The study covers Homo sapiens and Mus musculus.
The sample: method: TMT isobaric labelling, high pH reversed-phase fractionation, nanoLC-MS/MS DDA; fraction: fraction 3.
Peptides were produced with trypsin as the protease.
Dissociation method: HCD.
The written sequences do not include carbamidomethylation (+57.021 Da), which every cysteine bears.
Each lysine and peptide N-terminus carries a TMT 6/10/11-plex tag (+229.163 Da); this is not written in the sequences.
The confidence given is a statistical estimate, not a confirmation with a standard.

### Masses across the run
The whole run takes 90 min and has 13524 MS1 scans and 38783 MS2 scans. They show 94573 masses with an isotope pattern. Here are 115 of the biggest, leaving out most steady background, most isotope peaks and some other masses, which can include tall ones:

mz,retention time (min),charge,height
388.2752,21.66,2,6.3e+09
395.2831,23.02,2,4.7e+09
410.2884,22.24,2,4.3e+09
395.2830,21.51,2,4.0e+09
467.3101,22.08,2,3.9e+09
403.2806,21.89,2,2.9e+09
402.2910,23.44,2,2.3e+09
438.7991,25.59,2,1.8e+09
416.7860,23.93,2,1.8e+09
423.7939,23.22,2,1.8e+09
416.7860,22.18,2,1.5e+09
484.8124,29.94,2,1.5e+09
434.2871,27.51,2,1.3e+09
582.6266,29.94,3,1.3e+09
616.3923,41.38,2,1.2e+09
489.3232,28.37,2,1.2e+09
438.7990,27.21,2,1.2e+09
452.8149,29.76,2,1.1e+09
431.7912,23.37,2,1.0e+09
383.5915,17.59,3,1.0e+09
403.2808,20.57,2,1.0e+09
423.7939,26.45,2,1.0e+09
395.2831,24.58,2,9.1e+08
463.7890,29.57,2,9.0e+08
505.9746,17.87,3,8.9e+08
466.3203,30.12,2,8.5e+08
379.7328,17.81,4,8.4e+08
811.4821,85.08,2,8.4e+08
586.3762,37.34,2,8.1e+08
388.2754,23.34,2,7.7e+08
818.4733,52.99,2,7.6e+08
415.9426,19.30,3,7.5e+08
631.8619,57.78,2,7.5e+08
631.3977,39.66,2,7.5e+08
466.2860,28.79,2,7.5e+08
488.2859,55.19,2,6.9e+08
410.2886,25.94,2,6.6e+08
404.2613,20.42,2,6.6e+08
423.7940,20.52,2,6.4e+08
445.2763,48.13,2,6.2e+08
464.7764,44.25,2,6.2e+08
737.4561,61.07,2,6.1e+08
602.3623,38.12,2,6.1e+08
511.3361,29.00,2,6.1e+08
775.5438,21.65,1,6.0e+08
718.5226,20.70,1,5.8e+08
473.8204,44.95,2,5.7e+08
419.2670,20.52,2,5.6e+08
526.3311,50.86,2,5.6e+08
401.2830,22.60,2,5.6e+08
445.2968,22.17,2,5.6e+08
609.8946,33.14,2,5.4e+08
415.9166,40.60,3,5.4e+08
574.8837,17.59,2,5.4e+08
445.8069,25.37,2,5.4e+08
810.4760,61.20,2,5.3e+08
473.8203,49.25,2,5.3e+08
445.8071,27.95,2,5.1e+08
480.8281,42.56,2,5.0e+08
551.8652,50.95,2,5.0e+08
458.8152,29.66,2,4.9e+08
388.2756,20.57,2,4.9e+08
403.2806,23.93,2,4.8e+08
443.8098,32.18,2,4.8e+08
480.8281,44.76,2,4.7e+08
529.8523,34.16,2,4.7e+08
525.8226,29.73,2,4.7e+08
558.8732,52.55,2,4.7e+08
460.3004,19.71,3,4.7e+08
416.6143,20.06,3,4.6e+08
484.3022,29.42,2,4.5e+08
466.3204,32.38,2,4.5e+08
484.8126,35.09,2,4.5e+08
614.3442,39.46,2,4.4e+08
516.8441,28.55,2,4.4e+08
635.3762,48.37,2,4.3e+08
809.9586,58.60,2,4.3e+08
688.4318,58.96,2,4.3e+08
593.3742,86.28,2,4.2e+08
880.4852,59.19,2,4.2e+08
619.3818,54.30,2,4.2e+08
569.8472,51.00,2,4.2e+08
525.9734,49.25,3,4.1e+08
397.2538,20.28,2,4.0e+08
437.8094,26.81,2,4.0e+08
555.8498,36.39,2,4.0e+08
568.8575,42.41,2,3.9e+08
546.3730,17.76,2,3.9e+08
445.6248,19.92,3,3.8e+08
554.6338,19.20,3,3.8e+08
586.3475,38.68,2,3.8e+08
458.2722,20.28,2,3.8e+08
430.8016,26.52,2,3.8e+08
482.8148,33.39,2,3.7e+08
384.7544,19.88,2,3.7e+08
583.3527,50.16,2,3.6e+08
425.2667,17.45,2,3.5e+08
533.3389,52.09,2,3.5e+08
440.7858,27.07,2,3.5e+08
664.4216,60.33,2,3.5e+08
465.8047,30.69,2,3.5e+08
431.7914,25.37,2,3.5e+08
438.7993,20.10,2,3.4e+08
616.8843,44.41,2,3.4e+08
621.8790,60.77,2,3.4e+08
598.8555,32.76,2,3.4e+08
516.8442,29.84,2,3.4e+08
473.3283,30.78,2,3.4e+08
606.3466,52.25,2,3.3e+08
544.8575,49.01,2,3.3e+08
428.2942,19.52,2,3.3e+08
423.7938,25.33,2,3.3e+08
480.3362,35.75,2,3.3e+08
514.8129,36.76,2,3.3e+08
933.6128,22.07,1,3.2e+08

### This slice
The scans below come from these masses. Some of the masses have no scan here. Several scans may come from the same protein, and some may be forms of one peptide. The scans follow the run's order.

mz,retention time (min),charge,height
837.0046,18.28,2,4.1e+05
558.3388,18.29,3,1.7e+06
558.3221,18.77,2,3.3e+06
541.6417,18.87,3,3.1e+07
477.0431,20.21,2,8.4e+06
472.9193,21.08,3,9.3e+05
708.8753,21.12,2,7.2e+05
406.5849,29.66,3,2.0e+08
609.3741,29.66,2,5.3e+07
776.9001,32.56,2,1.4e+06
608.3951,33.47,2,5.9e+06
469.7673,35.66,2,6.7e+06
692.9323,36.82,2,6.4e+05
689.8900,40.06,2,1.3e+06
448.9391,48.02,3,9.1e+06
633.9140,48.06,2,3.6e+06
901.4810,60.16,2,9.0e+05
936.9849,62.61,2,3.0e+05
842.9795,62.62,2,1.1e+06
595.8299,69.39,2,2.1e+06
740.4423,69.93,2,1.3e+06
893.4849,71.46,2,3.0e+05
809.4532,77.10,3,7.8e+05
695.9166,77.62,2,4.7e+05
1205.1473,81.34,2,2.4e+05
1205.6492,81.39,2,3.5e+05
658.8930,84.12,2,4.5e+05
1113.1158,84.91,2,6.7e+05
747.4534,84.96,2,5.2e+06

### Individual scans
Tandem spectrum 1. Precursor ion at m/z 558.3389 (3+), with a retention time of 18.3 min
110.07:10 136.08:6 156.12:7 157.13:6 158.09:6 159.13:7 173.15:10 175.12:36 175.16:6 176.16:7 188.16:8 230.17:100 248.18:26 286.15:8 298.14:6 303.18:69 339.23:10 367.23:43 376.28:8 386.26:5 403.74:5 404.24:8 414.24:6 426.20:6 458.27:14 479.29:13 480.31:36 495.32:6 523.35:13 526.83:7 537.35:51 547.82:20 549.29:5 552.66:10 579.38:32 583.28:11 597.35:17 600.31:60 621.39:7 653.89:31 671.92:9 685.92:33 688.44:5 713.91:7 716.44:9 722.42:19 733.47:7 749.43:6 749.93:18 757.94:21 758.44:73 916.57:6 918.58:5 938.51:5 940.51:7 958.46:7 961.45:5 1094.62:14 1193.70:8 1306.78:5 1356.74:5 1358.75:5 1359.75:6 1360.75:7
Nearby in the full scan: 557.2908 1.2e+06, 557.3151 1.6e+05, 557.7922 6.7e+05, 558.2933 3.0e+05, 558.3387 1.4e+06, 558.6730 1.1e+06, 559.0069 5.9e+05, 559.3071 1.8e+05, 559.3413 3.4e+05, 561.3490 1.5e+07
Ion assignments: 175.12: y1; 303.18: y2; 600.31: y5; 479.29: y6++; 1094.62: y7; 547.82: y7++; 1193.70: y8; 597.35: y8++; 1306.78: y9; 653.89: y9++; 367.23: b1; 480.31: b2; 579.38: b3; 716.44: b4; 537.35: b5++; 621.39: b7++; 685.92: b8++; 158.09: y1-NH3; 286.15: y2-NH3; 583.28: y5-NH3; 339.23: a1; 688.44: a4; 552.66: p-NH3+++; 298.14: int(PAE); 426.20: int(PAEQ); 495.32: int(HK); 110.07: H immonium; 230.17: whole tag
Top hit: HLVHKPAEQR 99%
From: Ribonucleoside-diphosphate reductase subunit M2 (Rrm2, P11157)

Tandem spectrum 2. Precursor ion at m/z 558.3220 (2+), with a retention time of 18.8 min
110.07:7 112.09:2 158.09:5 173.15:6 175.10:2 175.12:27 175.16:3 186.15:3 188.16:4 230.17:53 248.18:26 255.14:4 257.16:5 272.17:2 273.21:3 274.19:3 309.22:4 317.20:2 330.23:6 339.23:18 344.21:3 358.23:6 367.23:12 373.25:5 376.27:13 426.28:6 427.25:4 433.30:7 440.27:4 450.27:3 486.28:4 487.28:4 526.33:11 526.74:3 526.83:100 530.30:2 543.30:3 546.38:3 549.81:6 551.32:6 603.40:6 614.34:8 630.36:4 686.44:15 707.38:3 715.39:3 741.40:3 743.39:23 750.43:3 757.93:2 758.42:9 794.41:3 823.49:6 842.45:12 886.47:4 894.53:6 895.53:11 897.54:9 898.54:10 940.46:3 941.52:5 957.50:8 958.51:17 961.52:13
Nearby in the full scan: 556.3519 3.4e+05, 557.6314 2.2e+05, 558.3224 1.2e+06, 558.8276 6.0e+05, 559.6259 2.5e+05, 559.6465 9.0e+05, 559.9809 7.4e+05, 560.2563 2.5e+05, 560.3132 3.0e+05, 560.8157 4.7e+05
Ion assignments: 175.12: y1; 274.19: y2; 373.25: y3; 630.36: y6; 758.42: y7; 358.23: b1; 486.28: b2; 543.30: b3; 614.34: b4; 743.39: b5; 842.45: b6; 941.52: b7; 158.09: y1-NH3; 257.16: y2-NH3; 741.40: y7-NH3; 330.23: a1; 715.39: a5; 549.81: p-NH3++; 112.09: R-NH3 immonium; 230.17: whole tag
Top hit: QQGAEVVR 99%
From: NmrA-like family domain-containing protein 1 (Nmral1, Q8K2T1)

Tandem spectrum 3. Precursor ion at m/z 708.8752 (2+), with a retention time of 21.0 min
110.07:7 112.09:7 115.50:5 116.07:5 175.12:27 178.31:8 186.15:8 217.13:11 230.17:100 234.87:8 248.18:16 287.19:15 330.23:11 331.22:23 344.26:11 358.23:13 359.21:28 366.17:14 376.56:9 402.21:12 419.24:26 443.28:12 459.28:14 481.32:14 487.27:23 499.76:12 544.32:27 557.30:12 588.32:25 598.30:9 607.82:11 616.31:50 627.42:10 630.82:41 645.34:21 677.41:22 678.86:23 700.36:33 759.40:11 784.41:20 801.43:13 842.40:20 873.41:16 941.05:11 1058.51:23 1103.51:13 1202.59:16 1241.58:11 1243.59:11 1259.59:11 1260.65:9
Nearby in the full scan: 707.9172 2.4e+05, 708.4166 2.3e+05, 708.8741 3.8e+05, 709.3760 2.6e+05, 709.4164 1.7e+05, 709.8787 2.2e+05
Ion assignments: 175.12: y1; 419.24: y3; 801.43: y6; 287.19: b1; 358.23: b2; 487.27: b3; 616.31: b4; 842.40: b6; 499.76: b7++; 402.21: y3-NH3; 784.41: y6-NH3; 598.30: b4-H2O; 330.23: a2; 459.28: a3; 588.32: a4; 700.36: p-NH3++; 112.09: R-NH3 immonium; 230.17: whole tag
Top hit: GAEEPERPFR 99%
From: Protein TASOR (Tasor, Q69ZR9)

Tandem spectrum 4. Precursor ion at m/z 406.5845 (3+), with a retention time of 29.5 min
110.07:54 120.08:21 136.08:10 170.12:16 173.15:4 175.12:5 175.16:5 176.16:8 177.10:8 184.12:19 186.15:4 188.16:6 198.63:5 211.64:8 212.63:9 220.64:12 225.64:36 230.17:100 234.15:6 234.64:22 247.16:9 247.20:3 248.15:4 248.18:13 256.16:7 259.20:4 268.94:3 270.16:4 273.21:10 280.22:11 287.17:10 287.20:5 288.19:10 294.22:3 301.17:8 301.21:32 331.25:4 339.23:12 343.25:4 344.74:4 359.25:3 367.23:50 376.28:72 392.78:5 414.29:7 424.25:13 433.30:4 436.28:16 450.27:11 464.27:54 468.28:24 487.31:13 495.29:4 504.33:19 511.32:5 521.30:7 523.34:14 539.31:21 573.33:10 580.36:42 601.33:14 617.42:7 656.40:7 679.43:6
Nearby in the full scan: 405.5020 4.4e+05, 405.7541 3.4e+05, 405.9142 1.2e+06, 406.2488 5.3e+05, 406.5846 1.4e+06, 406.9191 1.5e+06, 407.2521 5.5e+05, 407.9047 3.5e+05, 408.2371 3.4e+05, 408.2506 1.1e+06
Ion assignments: 376.28: y1; 523.34: y2; 580.36: y3; 679.43: y4; 367.23: b1; 184.12: b1++; 468.28: b2; 234.64: b2++; 539.31: b3; 270.16: b3++; 359.25: y1-NH3; 450.27: b2-H2O; 225.64: b2-H2O++; 521.30: b3-H2O; 339.23: a1; 511.32: a3; 110.07: H immonium; 120.08: F immonium; 230.17: whole tag
Top hit: HTAVGFK 99%
From: 26S proteasome non-ATPase regulatory subunit 3 (Psmd3, P14685)

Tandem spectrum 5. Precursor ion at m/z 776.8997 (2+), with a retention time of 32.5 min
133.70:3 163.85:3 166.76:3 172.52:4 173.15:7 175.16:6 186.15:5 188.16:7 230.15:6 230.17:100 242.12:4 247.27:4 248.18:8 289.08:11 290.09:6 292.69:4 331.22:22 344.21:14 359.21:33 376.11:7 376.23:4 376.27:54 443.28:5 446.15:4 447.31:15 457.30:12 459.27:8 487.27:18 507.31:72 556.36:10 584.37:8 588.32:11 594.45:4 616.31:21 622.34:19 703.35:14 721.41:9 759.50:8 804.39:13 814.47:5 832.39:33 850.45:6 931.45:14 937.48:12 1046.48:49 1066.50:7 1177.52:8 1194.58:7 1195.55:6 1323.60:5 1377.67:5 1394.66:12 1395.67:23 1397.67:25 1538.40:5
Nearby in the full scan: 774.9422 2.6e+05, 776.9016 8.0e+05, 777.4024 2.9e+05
Ion assignments: 376.27: y1; 507.31: y2; 622.34: y3; 721.41: y4; 850.45: y5; 937.48: y6; 1194.58: y8; 359.21: b1; 487.27: b2; 616.31: b3; 703.35: b4; 832.39: b5; 931.45: b6; 1046.48: b7; 1177.52: b8; 331.22: a1; 459.27: a2; 588.32: a3; 804.39: a5; 230.17: whole tag
Top hit: EQESEVDMK 99%
From: NADH dehydrogenase [ubiquinone] iron-sulfur protein 8, mitochondrial (Ndufs8, Q8K3J1)

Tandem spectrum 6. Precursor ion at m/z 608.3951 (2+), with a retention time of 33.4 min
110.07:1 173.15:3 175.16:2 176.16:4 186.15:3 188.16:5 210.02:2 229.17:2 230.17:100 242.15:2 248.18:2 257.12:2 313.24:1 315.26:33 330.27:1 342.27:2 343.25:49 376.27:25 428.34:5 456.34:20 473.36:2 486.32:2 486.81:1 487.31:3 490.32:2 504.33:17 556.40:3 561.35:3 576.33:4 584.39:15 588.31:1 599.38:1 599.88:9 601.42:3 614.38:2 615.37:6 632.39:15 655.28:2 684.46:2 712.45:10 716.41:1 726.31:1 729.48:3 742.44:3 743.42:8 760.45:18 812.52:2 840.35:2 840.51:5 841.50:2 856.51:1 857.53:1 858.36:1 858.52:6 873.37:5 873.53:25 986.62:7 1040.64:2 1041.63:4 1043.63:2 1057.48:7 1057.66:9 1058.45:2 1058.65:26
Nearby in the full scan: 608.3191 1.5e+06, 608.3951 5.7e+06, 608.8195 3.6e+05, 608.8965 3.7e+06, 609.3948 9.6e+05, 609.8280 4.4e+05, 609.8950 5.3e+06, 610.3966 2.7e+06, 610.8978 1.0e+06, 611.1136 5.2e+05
Ion assignments: 376.27: y1; 504.33: y3; 561.35: y4; 632.39: y5; 760.45: y6; 873.53: y7; 343.25: b1; 456.34: b2; 584.39: b3; 712.45: b5; 840.51: b7; 486.32: y3-H2O; 487.31: y3-NH3; 615.37: y5-NH3; 743.42: y6-NH3; 856.51: y7-NH3; 315.26: a1; 428.34: a2; 556.40: a3; 684.46: a5; 812.52: a7; 599.38: p-H2O++; 599.88: p-NH3++; 242.15: int(LQ); 257.12: int(QAG); 230.17: whole tag
Top hit: LLQAGGAK 99%
From: DNA topoisomerase 2-binding protein 1 (Topbp1, Q6ZQF0)

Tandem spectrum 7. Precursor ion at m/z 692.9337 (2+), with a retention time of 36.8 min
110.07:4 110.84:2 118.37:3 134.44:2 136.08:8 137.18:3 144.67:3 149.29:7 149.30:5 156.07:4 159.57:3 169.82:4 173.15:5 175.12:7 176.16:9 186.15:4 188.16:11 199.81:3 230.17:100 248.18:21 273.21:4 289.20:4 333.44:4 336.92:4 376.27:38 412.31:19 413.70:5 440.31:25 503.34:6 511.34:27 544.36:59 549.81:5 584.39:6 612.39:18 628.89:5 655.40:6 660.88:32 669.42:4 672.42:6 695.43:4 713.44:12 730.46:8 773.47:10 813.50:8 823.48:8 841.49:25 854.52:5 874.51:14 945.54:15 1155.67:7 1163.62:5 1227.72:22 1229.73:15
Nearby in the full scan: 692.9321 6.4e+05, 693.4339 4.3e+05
Ion assignments: 376.27: y1; 544.36: y3; 672.42: y4; 773.47: y5; 874.51: y6; 440.31: b2; 511.34: b3; 612.39: b4; 713.44: b5; 841.49: b6; 655.40: y4-NH3; 695.43: b5-H2O; 823.48: b6-H2O; 412.31: a2; 584.39: a4; 813.50: a6; 230.17: whole tag
Top hit: PLATTQPAK 99%
From: Microtubule-associated protein 4 (Map4, P27546)

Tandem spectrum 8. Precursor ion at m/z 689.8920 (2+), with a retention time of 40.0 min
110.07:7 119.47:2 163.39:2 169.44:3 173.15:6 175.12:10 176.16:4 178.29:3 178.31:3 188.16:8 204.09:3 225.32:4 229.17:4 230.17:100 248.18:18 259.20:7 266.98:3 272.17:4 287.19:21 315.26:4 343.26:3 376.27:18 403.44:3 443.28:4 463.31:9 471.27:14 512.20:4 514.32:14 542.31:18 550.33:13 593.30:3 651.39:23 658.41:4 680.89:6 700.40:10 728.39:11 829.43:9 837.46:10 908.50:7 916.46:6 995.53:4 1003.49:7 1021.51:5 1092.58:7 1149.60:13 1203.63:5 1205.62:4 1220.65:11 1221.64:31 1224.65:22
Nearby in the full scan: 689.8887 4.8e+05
Ion assignments: 376.27: y1; 463.31: y2; 550.33: y3; 651.39: y4; 837.46: y5; 908.50: y6; 995.53: y7; 1092.58: y8; 287.19: b1; 471.27: b3; 542.31: b4; 728.39: b5; 829.43: b6; 916.46: b7; 1003.49: b8; 259.20: a1; 443.28: a3; 514.32: a4; 700.40: a5; 680.89: p-H2O++; 230.17: whole tag
Top hit: GPSAWTSSK 99%
From: Programmed cell death protein 2-like (Pdcd2l, Q8C5N5)

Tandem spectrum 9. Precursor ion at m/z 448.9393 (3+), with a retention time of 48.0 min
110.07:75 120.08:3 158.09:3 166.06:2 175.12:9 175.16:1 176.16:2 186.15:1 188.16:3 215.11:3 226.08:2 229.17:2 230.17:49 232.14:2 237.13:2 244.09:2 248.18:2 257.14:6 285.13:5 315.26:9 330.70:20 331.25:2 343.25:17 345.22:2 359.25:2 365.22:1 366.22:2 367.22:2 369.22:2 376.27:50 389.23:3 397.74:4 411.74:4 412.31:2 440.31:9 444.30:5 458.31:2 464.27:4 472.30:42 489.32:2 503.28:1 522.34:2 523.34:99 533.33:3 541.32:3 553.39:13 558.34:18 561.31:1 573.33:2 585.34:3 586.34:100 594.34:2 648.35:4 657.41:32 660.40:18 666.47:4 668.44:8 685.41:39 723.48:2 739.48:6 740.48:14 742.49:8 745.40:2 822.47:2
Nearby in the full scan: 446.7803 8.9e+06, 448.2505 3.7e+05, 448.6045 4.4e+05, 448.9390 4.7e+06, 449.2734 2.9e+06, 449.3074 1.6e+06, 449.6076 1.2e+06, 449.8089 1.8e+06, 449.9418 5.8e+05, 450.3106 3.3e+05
Ion assignments: 376.27: y1; 523.34: y2; 660.40: y3; 330.70: y3++; 343.25: b1; 472.30: b2; 586.34: b3; 685.41: b4; 822.47: b5; 411.74: b5++; 359.25: y1-NH3; 315.26: a1; 444.30: a2; 558.34: a3; 657.41: a4; 226.08: int(EN-H2O); 237.13: int(VH); 244.09: int(EN); 257.14: int(HF-CO); 285.13: int(HF); 110.07: H immonium; 120.08: F immonium; 230.17: whole tag
Top hit: IENVHFK 99%
From: Protein TASOR (Tasor, Q69ZR9)

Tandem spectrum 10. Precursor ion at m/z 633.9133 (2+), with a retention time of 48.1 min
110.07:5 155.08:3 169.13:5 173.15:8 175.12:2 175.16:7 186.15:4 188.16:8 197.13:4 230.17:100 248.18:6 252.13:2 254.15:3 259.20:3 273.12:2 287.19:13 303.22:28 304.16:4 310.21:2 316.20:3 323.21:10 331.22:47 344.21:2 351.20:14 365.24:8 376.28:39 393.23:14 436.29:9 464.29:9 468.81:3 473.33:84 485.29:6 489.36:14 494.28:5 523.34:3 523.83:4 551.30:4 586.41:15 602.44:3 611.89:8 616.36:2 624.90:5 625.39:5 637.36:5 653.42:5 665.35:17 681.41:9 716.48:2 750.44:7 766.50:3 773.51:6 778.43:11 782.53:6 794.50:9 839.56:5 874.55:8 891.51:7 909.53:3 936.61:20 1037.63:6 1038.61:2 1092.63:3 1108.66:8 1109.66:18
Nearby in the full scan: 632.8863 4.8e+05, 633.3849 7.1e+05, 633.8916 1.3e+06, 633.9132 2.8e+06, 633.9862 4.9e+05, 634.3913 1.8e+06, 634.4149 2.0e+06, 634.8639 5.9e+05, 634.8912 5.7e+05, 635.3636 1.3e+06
Ion assignments: 376.28: y1; 473.33: y2; 586.41: y3; 782.53: y5; 839.56: y6; 936.61: y7; 468.81: y7++; 331.22: b1; 485.29: b3; 681.41: b5; 794.50: b6; 303.22: a1; 653.42: a5; 766.50: a6; 155.08: int(PG); 169.13: int(PV-CO); 197.13: int(PV); 252.13: int(PGP); 254.15: int(GPV); 310.21: int(PVL); 351.20: int(PGPV); 464.29: int(PGPVL); 230.17: whole tag
Top hit: TPGPVLPK 99%
From: Double-stranded RNA-specific editase 1 (Adarb1, Q91ZS8)

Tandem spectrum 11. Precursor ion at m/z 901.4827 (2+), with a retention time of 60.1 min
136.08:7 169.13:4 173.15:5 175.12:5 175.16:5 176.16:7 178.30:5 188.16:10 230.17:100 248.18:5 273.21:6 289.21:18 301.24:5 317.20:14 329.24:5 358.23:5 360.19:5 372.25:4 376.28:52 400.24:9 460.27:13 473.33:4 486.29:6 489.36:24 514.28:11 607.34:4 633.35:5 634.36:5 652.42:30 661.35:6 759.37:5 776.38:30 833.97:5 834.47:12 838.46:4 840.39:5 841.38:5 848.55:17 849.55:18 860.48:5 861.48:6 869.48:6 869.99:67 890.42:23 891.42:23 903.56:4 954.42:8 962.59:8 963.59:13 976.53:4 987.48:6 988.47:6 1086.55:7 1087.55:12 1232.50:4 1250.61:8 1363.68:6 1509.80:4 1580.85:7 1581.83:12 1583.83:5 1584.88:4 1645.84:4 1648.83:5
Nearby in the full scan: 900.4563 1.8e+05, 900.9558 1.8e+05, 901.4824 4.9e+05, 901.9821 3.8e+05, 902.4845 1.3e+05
Ion assignments: 376.28: y1; 489.36: y2; 652.42: y3; 848.55: y5; 962.59: y6; 317.20: b1; 954.42: b6; 661.35: y9-NH3++; 400.24: b2-CH4SO; 514.28: b3-CH4SO; 776.38: b5-CH4SO; 890.42: b6-CH4SO; 987.48: b7-CH4SO; 1086.55: b8-CH4SO; 289.21: a1; 869.48: p-CH4SO++; 360.19: int(PVY); 136.08: Y immonium; 230.17: whole tag; 849.55: y5 isotope; 891.42: b6-CH4SO isotope
Top hit: SM(ox)NFDNPVYLK 99%
From: Very low-density lipoprotein receptor (Vldlr, P98156)

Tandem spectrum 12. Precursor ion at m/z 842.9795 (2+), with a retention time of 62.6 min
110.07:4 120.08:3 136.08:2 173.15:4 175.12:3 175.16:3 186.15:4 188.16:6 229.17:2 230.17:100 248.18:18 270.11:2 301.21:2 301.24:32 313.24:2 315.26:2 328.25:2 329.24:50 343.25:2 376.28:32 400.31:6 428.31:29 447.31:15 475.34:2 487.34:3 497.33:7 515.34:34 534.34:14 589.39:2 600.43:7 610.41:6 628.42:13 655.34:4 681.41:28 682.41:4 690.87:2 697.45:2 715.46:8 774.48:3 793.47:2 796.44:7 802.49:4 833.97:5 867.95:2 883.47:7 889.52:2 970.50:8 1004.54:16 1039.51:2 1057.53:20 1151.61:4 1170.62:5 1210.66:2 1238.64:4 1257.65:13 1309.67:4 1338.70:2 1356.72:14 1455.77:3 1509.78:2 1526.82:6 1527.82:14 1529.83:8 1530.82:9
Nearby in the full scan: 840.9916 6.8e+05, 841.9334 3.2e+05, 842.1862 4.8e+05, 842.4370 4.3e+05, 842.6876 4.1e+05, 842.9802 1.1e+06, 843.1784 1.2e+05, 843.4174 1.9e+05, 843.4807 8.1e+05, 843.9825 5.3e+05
Ion assignments: 376.28: y1; 447.31: y2; 534.34: y3; 681.41: y4; 796.44: y5; 883.47: y6; 970.50: y7; 1057.53: y8; 1170.62: y9; 1257.65: y10; 1356.72: y11; 329.24: b1; 428.31: b2; 515.34: b3; 628.42: b4; 715.46: b5; 802.49: b6; 889.52: b7; 1004.54: b8; 1151.61: b9; 1238.64: b10; 1309.67: b11; 1338.70: y11-H2O; 497.33: b3-H2O; 610.41: b4-H2O; 697.45: b5-H2O; 301.24: a1; 400.31: a2; 487.34: a3; 600.43: a4; 833.97: p-H2O++; 120.08: F immonium; 230.17: whole tag
Top hit: VVSISSSDFSAK 99%
From: Protein TASOR (Tasor, Q69ZR9)

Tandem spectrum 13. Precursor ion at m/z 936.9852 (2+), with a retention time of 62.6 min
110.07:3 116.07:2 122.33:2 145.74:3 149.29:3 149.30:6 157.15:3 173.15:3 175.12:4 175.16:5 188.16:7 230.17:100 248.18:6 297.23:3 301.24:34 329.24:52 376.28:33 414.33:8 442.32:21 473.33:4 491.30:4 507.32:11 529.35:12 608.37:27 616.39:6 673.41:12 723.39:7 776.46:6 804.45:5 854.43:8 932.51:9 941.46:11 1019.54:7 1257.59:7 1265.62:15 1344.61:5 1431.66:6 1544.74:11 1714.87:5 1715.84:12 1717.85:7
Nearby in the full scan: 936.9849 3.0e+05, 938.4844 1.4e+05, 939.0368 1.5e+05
Ion assignments: 376.28: y1; 507.32: y2; 608.37: y3; 723.39: y4; 854.43: y5; 941.46: y6; 1257.59: y9; 1344.61: y10; 1431.66: y11; 1544.74: y12; 329.24: b1; 442.32: b2; 529.35: b3; 616.39: b4; 673.41: b5; 804.45: b6; 932.51: b7; 1019.54: b8; 1265.62: b10; 301.24: a1; 414.33: a2; 230.17: whole tag
Top hit: VISSGMQSMDTMK 99%
From: N-acetylneuraminate-9-phosphate synthase (Nans, Q99J77)

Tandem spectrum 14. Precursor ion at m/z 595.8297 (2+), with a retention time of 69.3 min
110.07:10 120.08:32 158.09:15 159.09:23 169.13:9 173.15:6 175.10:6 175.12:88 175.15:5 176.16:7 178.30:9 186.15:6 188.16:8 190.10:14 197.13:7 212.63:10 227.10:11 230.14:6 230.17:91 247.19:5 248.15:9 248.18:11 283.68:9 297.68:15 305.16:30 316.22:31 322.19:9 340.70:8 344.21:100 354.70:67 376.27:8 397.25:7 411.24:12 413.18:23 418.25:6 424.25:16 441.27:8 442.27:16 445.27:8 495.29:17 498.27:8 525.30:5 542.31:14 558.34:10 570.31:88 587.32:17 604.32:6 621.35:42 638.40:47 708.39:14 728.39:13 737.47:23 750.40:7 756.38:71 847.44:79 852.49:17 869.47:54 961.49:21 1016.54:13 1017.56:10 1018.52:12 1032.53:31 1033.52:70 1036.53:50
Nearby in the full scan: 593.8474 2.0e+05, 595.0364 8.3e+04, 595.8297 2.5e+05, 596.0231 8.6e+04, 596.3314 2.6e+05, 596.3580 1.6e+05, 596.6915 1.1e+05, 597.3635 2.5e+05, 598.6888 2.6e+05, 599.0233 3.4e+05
Ion assignments: 175.12: y1; 322.19: y2; 621.35: y4; 750.40: y5; 847.44: y6; 344.21: b1; 441.27: b2; 570.31: b3; 756.38: b4; 869.47: b5; 1016.54: b6; 158.09: y1-NH3; 305.16: y2-NH3; 418.25: y3-NH3; 604.32: y4-NH3; 316.22: a1; 542.31: a3; 728.39: a4; 587.32: p-NH3++; 227.10: int(PE); 413.18: int(PEW); 120.08: F immonium; 159.09: W immonium; 230.17: whole tag
Top hit: NPEWLFR 99%
From: Protein O-linked-mannose beta-1,4-N-acetylglucosaminyltransferase 2 (Pomgnt2, Q8BW41)
Another precursor seems to contribute: GHAVNLLDVPVPVAR/3 at m/z 596.02, with 424.25: b2; 442.27: y4; 495.29: b3; 638.40: y6; 708.39: b5; 737.47: y7; 852.49: y8

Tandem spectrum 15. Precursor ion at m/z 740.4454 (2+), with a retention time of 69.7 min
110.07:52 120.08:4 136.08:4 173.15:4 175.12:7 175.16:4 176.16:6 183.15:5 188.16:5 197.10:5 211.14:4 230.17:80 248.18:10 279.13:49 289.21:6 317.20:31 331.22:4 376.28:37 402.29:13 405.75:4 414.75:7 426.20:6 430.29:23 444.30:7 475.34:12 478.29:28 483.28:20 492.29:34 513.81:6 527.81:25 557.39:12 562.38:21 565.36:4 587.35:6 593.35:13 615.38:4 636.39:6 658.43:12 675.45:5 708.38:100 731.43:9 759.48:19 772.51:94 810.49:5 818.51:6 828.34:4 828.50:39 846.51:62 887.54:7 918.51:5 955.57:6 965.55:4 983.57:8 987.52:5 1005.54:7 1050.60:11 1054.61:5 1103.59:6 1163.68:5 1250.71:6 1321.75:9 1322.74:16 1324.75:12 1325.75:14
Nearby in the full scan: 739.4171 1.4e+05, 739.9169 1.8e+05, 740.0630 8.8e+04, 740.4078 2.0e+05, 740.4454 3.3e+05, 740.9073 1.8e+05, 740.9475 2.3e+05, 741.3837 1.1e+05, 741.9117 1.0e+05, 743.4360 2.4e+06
Ion assignments: 376.28: y1; 475.34: y2; 562.38: y3; 675.45: y4; 772.51: y5; 887.54: y6; 1050.60: y7; 1163.68: y8; 317.20: b1; 430.29: b2; 593.35: b3; 708.38: b4; 918.51: b6; 1005.54: b7; 658.43: y4-NH3; 289.21: a1; 402.29: a2; 565.36: a3; 731.43: p-H2O++; 183.15: int(PL-CO); 211.14: int(PL); 136.08: Y immonium; 230.17: whole tag
Top hit: SIYDPLSVK 99%
From: Protein TASOR (Tasor, Q69ZR9)

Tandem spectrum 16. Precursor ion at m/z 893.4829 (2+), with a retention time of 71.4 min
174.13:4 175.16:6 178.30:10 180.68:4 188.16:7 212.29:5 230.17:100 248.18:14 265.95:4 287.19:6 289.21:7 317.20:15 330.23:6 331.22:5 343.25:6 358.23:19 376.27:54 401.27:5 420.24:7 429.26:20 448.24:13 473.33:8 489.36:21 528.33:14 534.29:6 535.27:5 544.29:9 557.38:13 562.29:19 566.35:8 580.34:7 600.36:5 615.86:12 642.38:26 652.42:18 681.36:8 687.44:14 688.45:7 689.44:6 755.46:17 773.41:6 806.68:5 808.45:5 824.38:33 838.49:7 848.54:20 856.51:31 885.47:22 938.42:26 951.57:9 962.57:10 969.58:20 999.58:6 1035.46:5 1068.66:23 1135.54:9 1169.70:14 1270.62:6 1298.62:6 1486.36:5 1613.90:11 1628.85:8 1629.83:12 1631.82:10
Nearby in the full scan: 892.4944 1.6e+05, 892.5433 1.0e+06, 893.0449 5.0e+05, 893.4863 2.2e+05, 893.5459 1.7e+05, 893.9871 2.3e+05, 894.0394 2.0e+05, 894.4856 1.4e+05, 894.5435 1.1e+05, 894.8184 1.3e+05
Against scan 11, this peptide measures about 16.00 Da lighter. The peaks in common include scan 11's b1, y1, y2, y3 and y5. Moved by the same mass: that scan's b6 to 938.42.
Ion assignments: 376.27: y1; 489.36: y2; 652.42: y3; 848.54: y5; 317.20: b1; 448.24: b2; 562.29: b3; 824.38: b5; 938.42: b6; 1035.46: b7; 289.21: a1; 420.24: a2; 534.29: a3; 230.17: whole tag
Top hit: SMNFDNPVYLK 99%
From: Very low-density lipoprotein receptor (Vldlr, P98156)

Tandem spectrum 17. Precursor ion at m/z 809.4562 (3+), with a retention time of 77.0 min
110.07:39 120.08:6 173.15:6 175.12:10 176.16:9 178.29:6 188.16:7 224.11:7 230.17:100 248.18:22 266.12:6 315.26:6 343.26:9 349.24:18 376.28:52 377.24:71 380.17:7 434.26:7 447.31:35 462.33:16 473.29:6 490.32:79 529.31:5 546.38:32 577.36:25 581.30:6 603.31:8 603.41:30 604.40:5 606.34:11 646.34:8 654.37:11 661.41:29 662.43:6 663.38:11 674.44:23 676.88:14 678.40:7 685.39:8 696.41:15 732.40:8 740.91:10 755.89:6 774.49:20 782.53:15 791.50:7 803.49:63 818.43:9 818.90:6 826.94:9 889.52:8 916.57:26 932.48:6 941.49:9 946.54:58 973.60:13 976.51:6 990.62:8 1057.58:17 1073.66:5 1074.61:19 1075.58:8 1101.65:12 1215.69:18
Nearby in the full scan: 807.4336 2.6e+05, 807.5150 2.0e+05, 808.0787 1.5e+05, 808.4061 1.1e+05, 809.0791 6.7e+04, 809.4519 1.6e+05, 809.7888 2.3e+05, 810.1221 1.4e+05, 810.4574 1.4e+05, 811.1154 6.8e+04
Ion assignments: 376.28: y1; 447.31: y2; 546.38: y3; 661.41: y4; 774.49: y5; 889.52: y6; 946.54: y7; 1074.61: y8; 606.34: y9++; 755.89: y12++; 646.34: y16+++; 377.24: b1; 490.32: b2; 603.41: b3; 674.44: b4; 803.49: b5; 916.57: b6; 973.60: b7; 1101.65: b8; 1215.69: b9; 676.88: b10++; 740.91: b11++; 826.94: b13++; 1057.58: y8-NH3; 732.40: b11-NH3++; 818.43: b13-NH3++; 932.48: b15-NH3++; 349.24: a1; 462.33: a2; 1073.66: a8; 266.12: int(HQ); 380.17: int(QNH); 110.07: H immonium; 120.08: F immonium; 230.17: whole tag
Top hit: FIIAEIGQNHQGDIDVAK 50%; alternatively FIIAEIGQNHQGDLDVAK 50%
Mass alone cannot separate the I and L versions.
From: N-acetylneuraminate-9-phosphate synthase (Nans, Q99J77)

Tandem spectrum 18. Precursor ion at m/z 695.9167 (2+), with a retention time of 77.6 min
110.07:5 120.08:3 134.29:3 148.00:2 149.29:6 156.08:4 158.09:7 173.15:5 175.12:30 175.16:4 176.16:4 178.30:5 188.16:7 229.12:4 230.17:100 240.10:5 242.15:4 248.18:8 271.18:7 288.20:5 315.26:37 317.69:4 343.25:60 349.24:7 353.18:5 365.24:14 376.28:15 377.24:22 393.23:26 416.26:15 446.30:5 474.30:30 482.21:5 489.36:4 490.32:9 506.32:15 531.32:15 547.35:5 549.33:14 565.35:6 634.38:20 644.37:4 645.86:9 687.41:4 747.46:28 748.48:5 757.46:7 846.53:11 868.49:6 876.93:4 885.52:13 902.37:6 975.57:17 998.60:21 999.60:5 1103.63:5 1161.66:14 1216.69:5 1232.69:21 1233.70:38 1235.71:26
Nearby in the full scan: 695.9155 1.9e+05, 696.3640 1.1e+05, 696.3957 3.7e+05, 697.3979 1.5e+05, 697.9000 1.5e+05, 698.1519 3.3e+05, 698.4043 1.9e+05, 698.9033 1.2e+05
Ion assignments: 175.12: y1; 288.20: y2; 416.26: y3; 757.46: y6; 885.52: y7; 998.60: y8; 393.23: b1; 506.32: b2; 634.38: b3; 747.46: b4; 846.53: b5; 975.57: b6; 1103.63: b7; 158.09: y1-NH3; 271.18: y2-NH3; 868.49: y7-NH3; 365.24: a1; 687.41: p-NH3++; 230.17: whole tag
Top hit: YIQLVEQLR 99%
From: Very low-density lipoprotein receptor (Vldlr, P98156)

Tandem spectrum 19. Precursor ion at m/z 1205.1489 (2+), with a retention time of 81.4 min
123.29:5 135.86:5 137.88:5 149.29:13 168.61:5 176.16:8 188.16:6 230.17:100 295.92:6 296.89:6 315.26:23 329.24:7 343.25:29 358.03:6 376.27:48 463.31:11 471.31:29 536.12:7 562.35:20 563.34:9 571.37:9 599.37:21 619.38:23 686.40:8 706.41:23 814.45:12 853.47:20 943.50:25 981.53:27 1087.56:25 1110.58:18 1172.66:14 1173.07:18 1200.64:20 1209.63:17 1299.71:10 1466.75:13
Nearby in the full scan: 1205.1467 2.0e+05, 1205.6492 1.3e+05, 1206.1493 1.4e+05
Ion assignments: 376.27: y1; 562.35: y2; 619.38: y3; 706.41: y4; 853.47: y5; 981.53: y7; 1110.58: y8; 1209.63: y9; 343.25: b1; 471.31: b2; 599.37: b3; 686.40: b4; 814.45: b5; 943.50: b6; 1087.56: b8; 1200.64: b9; 1299.71: b10; 315.26: a1; 571.37: a3; 230.17: whole tag
Top hit: IQQSQESGIVEGAFSGWK 99%
From: DNA topoisomerase 2-binding protein 1 (Topbp1, Q6ZQF0)

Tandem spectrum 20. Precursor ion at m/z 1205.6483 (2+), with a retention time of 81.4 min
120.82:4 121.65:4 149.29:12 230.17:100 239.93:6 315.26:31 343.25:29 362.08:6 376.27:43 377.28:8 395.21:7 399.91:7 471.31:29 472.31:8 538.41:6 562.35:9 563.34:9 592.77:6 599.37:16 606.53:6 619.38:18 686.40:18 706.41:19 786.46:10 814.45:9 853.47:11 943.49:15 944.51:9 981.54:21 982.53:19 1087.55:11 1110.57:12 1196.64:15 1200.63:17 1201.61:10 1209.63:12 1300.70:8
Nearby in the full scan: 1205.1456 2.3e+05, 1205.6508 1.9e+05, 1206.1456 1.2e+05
Ion assignments: 376.27: y1; 562.35: y2; 619.38: y3; 706.41: y4; 853.47: y5; 981.54: y7; 1110.57: y8; 1209.63: y9; 343.25: b1; 471.31: b2; 599.37: b3; 686.40: b4; 814.45: b5; 943.49: b6; 1087.55: b8; 1200.63: b9; 315.26: a1; 1196.64: p-NH3++; 230.17: whole tag
Top hit: IQQSQESGIVEGAFSGWK as its M+1 isotope 99%
From: DNA topoisomerase 2-binding protein 1 (Topbp1, Q6ZQF0)

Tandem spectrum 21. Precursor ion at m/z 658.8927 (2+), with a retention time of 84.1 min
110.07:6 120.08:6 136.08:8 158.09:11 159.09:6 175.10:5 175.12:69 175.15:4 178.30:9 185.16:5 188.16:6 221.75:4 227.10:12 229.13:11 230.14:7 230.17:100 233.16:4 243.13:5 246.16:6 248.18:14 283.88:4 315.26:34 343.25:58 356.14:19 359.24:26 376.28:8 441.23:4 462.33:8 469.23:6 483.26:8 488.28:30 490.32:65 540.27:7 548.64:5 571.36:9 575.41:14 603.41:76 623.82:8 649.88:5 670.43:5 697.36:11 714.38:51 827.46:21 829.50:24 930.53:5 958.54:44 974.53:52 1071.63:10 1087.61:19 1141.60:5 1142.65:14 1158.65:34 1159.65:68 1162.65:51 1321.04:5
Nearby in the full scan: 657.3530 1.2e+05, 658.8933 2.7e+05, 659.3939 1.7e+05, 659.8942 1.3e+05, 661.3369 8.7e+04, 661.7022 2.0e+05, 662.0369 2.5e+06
Ion assignments: 175.12: y1; 246.16: y2; 359.24: y3; 488.28: y4; 714.38: y6; 827.46: y7; 974.53: y8; 343.25: b1; 490.32: b2; 603.41: b3; 829.50: b5; 958.54: b6; 1071.63: b7; 158.09: y1-NH3; 229.13: y2-NH3; 697.36: y6-NH3; 315.26: a1; 462.33: a2; 575.41: a3; 649.88: p-H2O++; 227.10: int(PE); 243.13: int(EL); 356.14: int(PEE); 469.23: int(LPEE); 540.27: int(PEELA); 120.08: F immonium; 230.17: whole tag
Top hit: LFLPEELAR 99%
From: Neuferricin (Cyb5d2, Q5SSH8)

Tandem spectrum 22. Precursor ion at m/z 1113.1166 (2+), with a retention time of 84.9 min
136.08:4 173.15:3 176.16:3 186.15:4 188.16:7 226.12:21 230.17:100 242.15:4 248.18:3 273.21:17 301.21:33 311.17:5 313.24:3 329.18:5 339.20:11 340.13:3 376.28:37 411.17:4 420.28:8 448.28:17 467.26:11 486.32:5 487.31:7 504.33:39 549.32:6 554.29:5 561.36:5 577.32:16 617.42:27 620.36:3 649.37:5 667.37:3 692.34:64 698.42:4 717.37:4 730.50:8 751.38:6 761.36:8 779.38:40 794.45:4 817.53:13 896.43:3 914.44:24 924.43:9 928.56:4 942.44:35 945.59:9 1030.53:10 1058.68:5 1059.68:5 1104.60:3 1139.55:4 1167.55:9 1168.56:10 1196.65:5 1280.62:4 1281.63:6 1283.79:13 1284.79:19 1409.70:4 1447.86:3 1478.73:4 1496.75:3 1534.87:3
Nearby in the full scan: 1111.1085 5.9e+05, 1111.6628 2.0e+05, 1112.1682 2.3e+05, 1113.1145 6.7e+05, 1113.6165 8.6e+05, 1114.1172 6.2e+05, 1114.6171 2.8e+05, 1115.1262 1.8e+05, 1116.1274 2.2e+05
Ion assignments: 376.28: y1; 504.33: y2; 617.42: y3; 730.50: y4; 817.53: y5; 945.59: y6; 1058.68: y7; 1283.79: y9; 301.21: b1; 448.28: b2; 577.32: b3; 692.34: b4; 779.38: b5; 942.44: b6; 1167.55: b8; 486.32: y2-H2O; 487.31: y2-NH3; 928.56: y6-NH3; 761.36: b5-H2O; 924.43: b6-H2O; 273.21: a1; 420.28: a2; 549.32: a3; 751.38: a5; 914.44: a6; 1104.60: p-NH3++; 226.12: int(PQ); 242.15: int(QL); 311.17: int(LQS-H2O); 329.18: int(LQS); 339.20: int(PQL); 467.26: int(PQLQ); 554.29: int(PQLQS); 667.37: int(PQLQSI); 136.08: Y immonium; 230.17: whole tag; 1059.68: y7 isotope; 1168.56: b8 isotope; 1284.79: y9 isotope
Top hit: AFEDSYPQLQSIIQK 99%
From: VPS35 endosomal protein-sorting factor-like (Vps35l, Q8BWQ6)

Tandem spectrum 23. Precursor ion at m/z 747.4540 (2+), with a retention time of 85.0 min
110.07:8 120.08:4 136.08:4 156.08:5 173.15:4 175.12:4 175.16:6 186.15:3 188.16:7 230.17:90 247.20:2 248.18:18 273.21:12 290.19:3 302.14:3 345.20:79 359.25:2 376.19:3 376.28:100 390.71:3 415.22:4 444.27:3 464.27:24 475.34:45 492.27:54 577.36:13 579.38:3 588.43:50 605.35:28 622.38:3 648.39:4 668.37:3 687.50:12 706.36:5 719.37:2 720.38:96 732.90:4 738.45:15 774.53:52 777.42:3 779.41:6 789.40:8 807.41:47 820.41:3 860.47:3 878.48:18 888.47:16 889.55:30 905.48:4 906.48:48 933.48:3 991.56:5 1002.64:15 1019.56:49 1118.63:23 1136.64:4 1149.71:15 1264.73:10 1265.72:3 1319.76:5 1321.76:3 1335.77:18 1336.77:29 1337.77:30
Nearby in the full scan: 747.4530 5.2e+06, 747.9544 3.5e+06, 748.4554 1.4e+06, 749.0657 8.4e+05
Ion assignments: 376.28: y1; 475.34: y2; 588.43: y3; 687.50: y4; 774.53: y5; 889.55: y6; 1002.64: y7; 1149.71: y8; 345.20: b1; 492.27: b2; 605.35: b3; 720.38: b4; 807.41: b5; 906.48: b6; 1019.56: b7; 1118.63: b8; 359.25: y1-NH3; 789.40: b5-H2O; 888.47: b6-H2O; 464.27: a2; 577.36: a3; 779.41: a5; 878.48: a6; 991.56: a7; 738.45: p-H2O++; 302.14: int(DSV); 376.19: int(FID); 415.22: int(IDSV); 120.08: F immonium; 230.17: whole tag
Top hit: DFIDSVLVK 99%
From: TOM1-like protein 2 (Tom1l2, Q5SRX1)

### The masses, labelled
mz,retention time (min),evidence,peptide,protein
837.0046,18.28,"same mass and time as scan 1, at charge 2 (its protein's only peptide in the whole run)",HLVHKPAEQR,Rrm2 (rests on one peptide)
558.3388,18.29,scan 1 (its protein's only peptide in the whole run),HLVHKPAEQR,Rrm2 (rests on one peptide)
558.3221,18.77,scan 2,QQGAEVVR,Nmral1
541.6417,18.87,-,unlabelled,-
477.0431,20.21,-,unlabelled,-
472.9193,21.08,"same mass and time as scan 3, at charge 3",GAEEPERPFR,Tasor
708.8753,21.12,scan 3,GAEEPERPFR,Tasor
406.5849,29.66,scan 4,HTAVGFK,Psmd3
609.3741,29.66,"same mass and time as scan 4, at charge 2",HTAVGFK,Psmd3
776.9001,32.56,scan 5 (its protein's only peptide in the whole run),EQESEVDMK,Ndufs8 (rests on one peptide)
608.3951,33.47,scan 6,LLQAGGAK,Topbp1
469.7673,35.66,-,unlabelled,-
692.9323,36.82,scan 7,PLATTQPAK,Map4
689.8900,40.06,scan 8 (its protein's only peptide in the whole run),GPSAWTSSK,Pdcd2l (rests on one peptide)
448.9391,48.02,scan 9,IENVHFK,Tasor
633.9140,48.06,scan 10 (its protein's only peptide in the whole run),TPGPVLPK,Adarb1 (rests on one peptide)
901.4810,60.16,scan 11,SM(ox)NFDNPVYLK,Vldlr
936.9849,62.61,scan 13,VISSGMQSMDTMK,Nans
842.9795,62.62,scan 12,VVSISSSDFSAK,Tasor
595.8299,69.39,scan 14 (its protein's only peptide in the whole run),NPEWLFR,Pomgnt2 (rests on one peptide)
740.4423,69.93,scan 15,SIYDPLSVK,Tasor
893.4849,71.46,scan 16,SMNFDNPVYLK,Vldlr
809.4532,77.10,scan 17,FIIAEIGQNHQGDIDVAK (I or L uncertain),Nans
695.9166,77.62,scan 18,YIQLVEQLR,Vldlr
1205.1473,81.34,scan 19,IQQSQESGIVEGAFSGWK,Topbp1
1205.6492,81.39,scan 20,IQQSQESGIVEGAFSGWK as its M+1 isotope,Topbp1
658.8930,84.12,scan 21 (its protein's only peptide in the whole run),LFLPEELAR,Cyb5d2 (rests on one peptide)
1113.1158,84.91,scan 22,AFEDSYPQLQSIIQK,Vps35l
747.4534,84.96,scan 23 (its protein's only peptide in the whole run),DFIDSVLVK,Tom1l2 (rests on one peptide)

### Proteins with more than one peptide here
- Scans 3, 9, 12 and 15: 4 peptides of Protein TASOR (Tasor, Q69ZR9). These scans cover residues 83-92, 245-253, 826-832 and 1076-1087 of its 1610 residues.
- Scans 6, 19 and 20: 2 peptides of DNA topoisomerase 2-binding protein 1 (Topbp1, Q6ZQF0). These scans cover residues 1377-1394 and 1410-1417 of its 1515 residues.
- Scans 11, 16 and 18: 2 peptides of Very low-density lipoprotein receptor (Vldlr, P98156). These scans cover residues 461-469 and 829-839 of its 873 residues.
- Scans 13 and 17: 2 peptides of N-acetylneuraminate-9-phosphate synthase (Nans, Q99J77). These scans cover residues 20-37 and 154-166 of its 359 residues.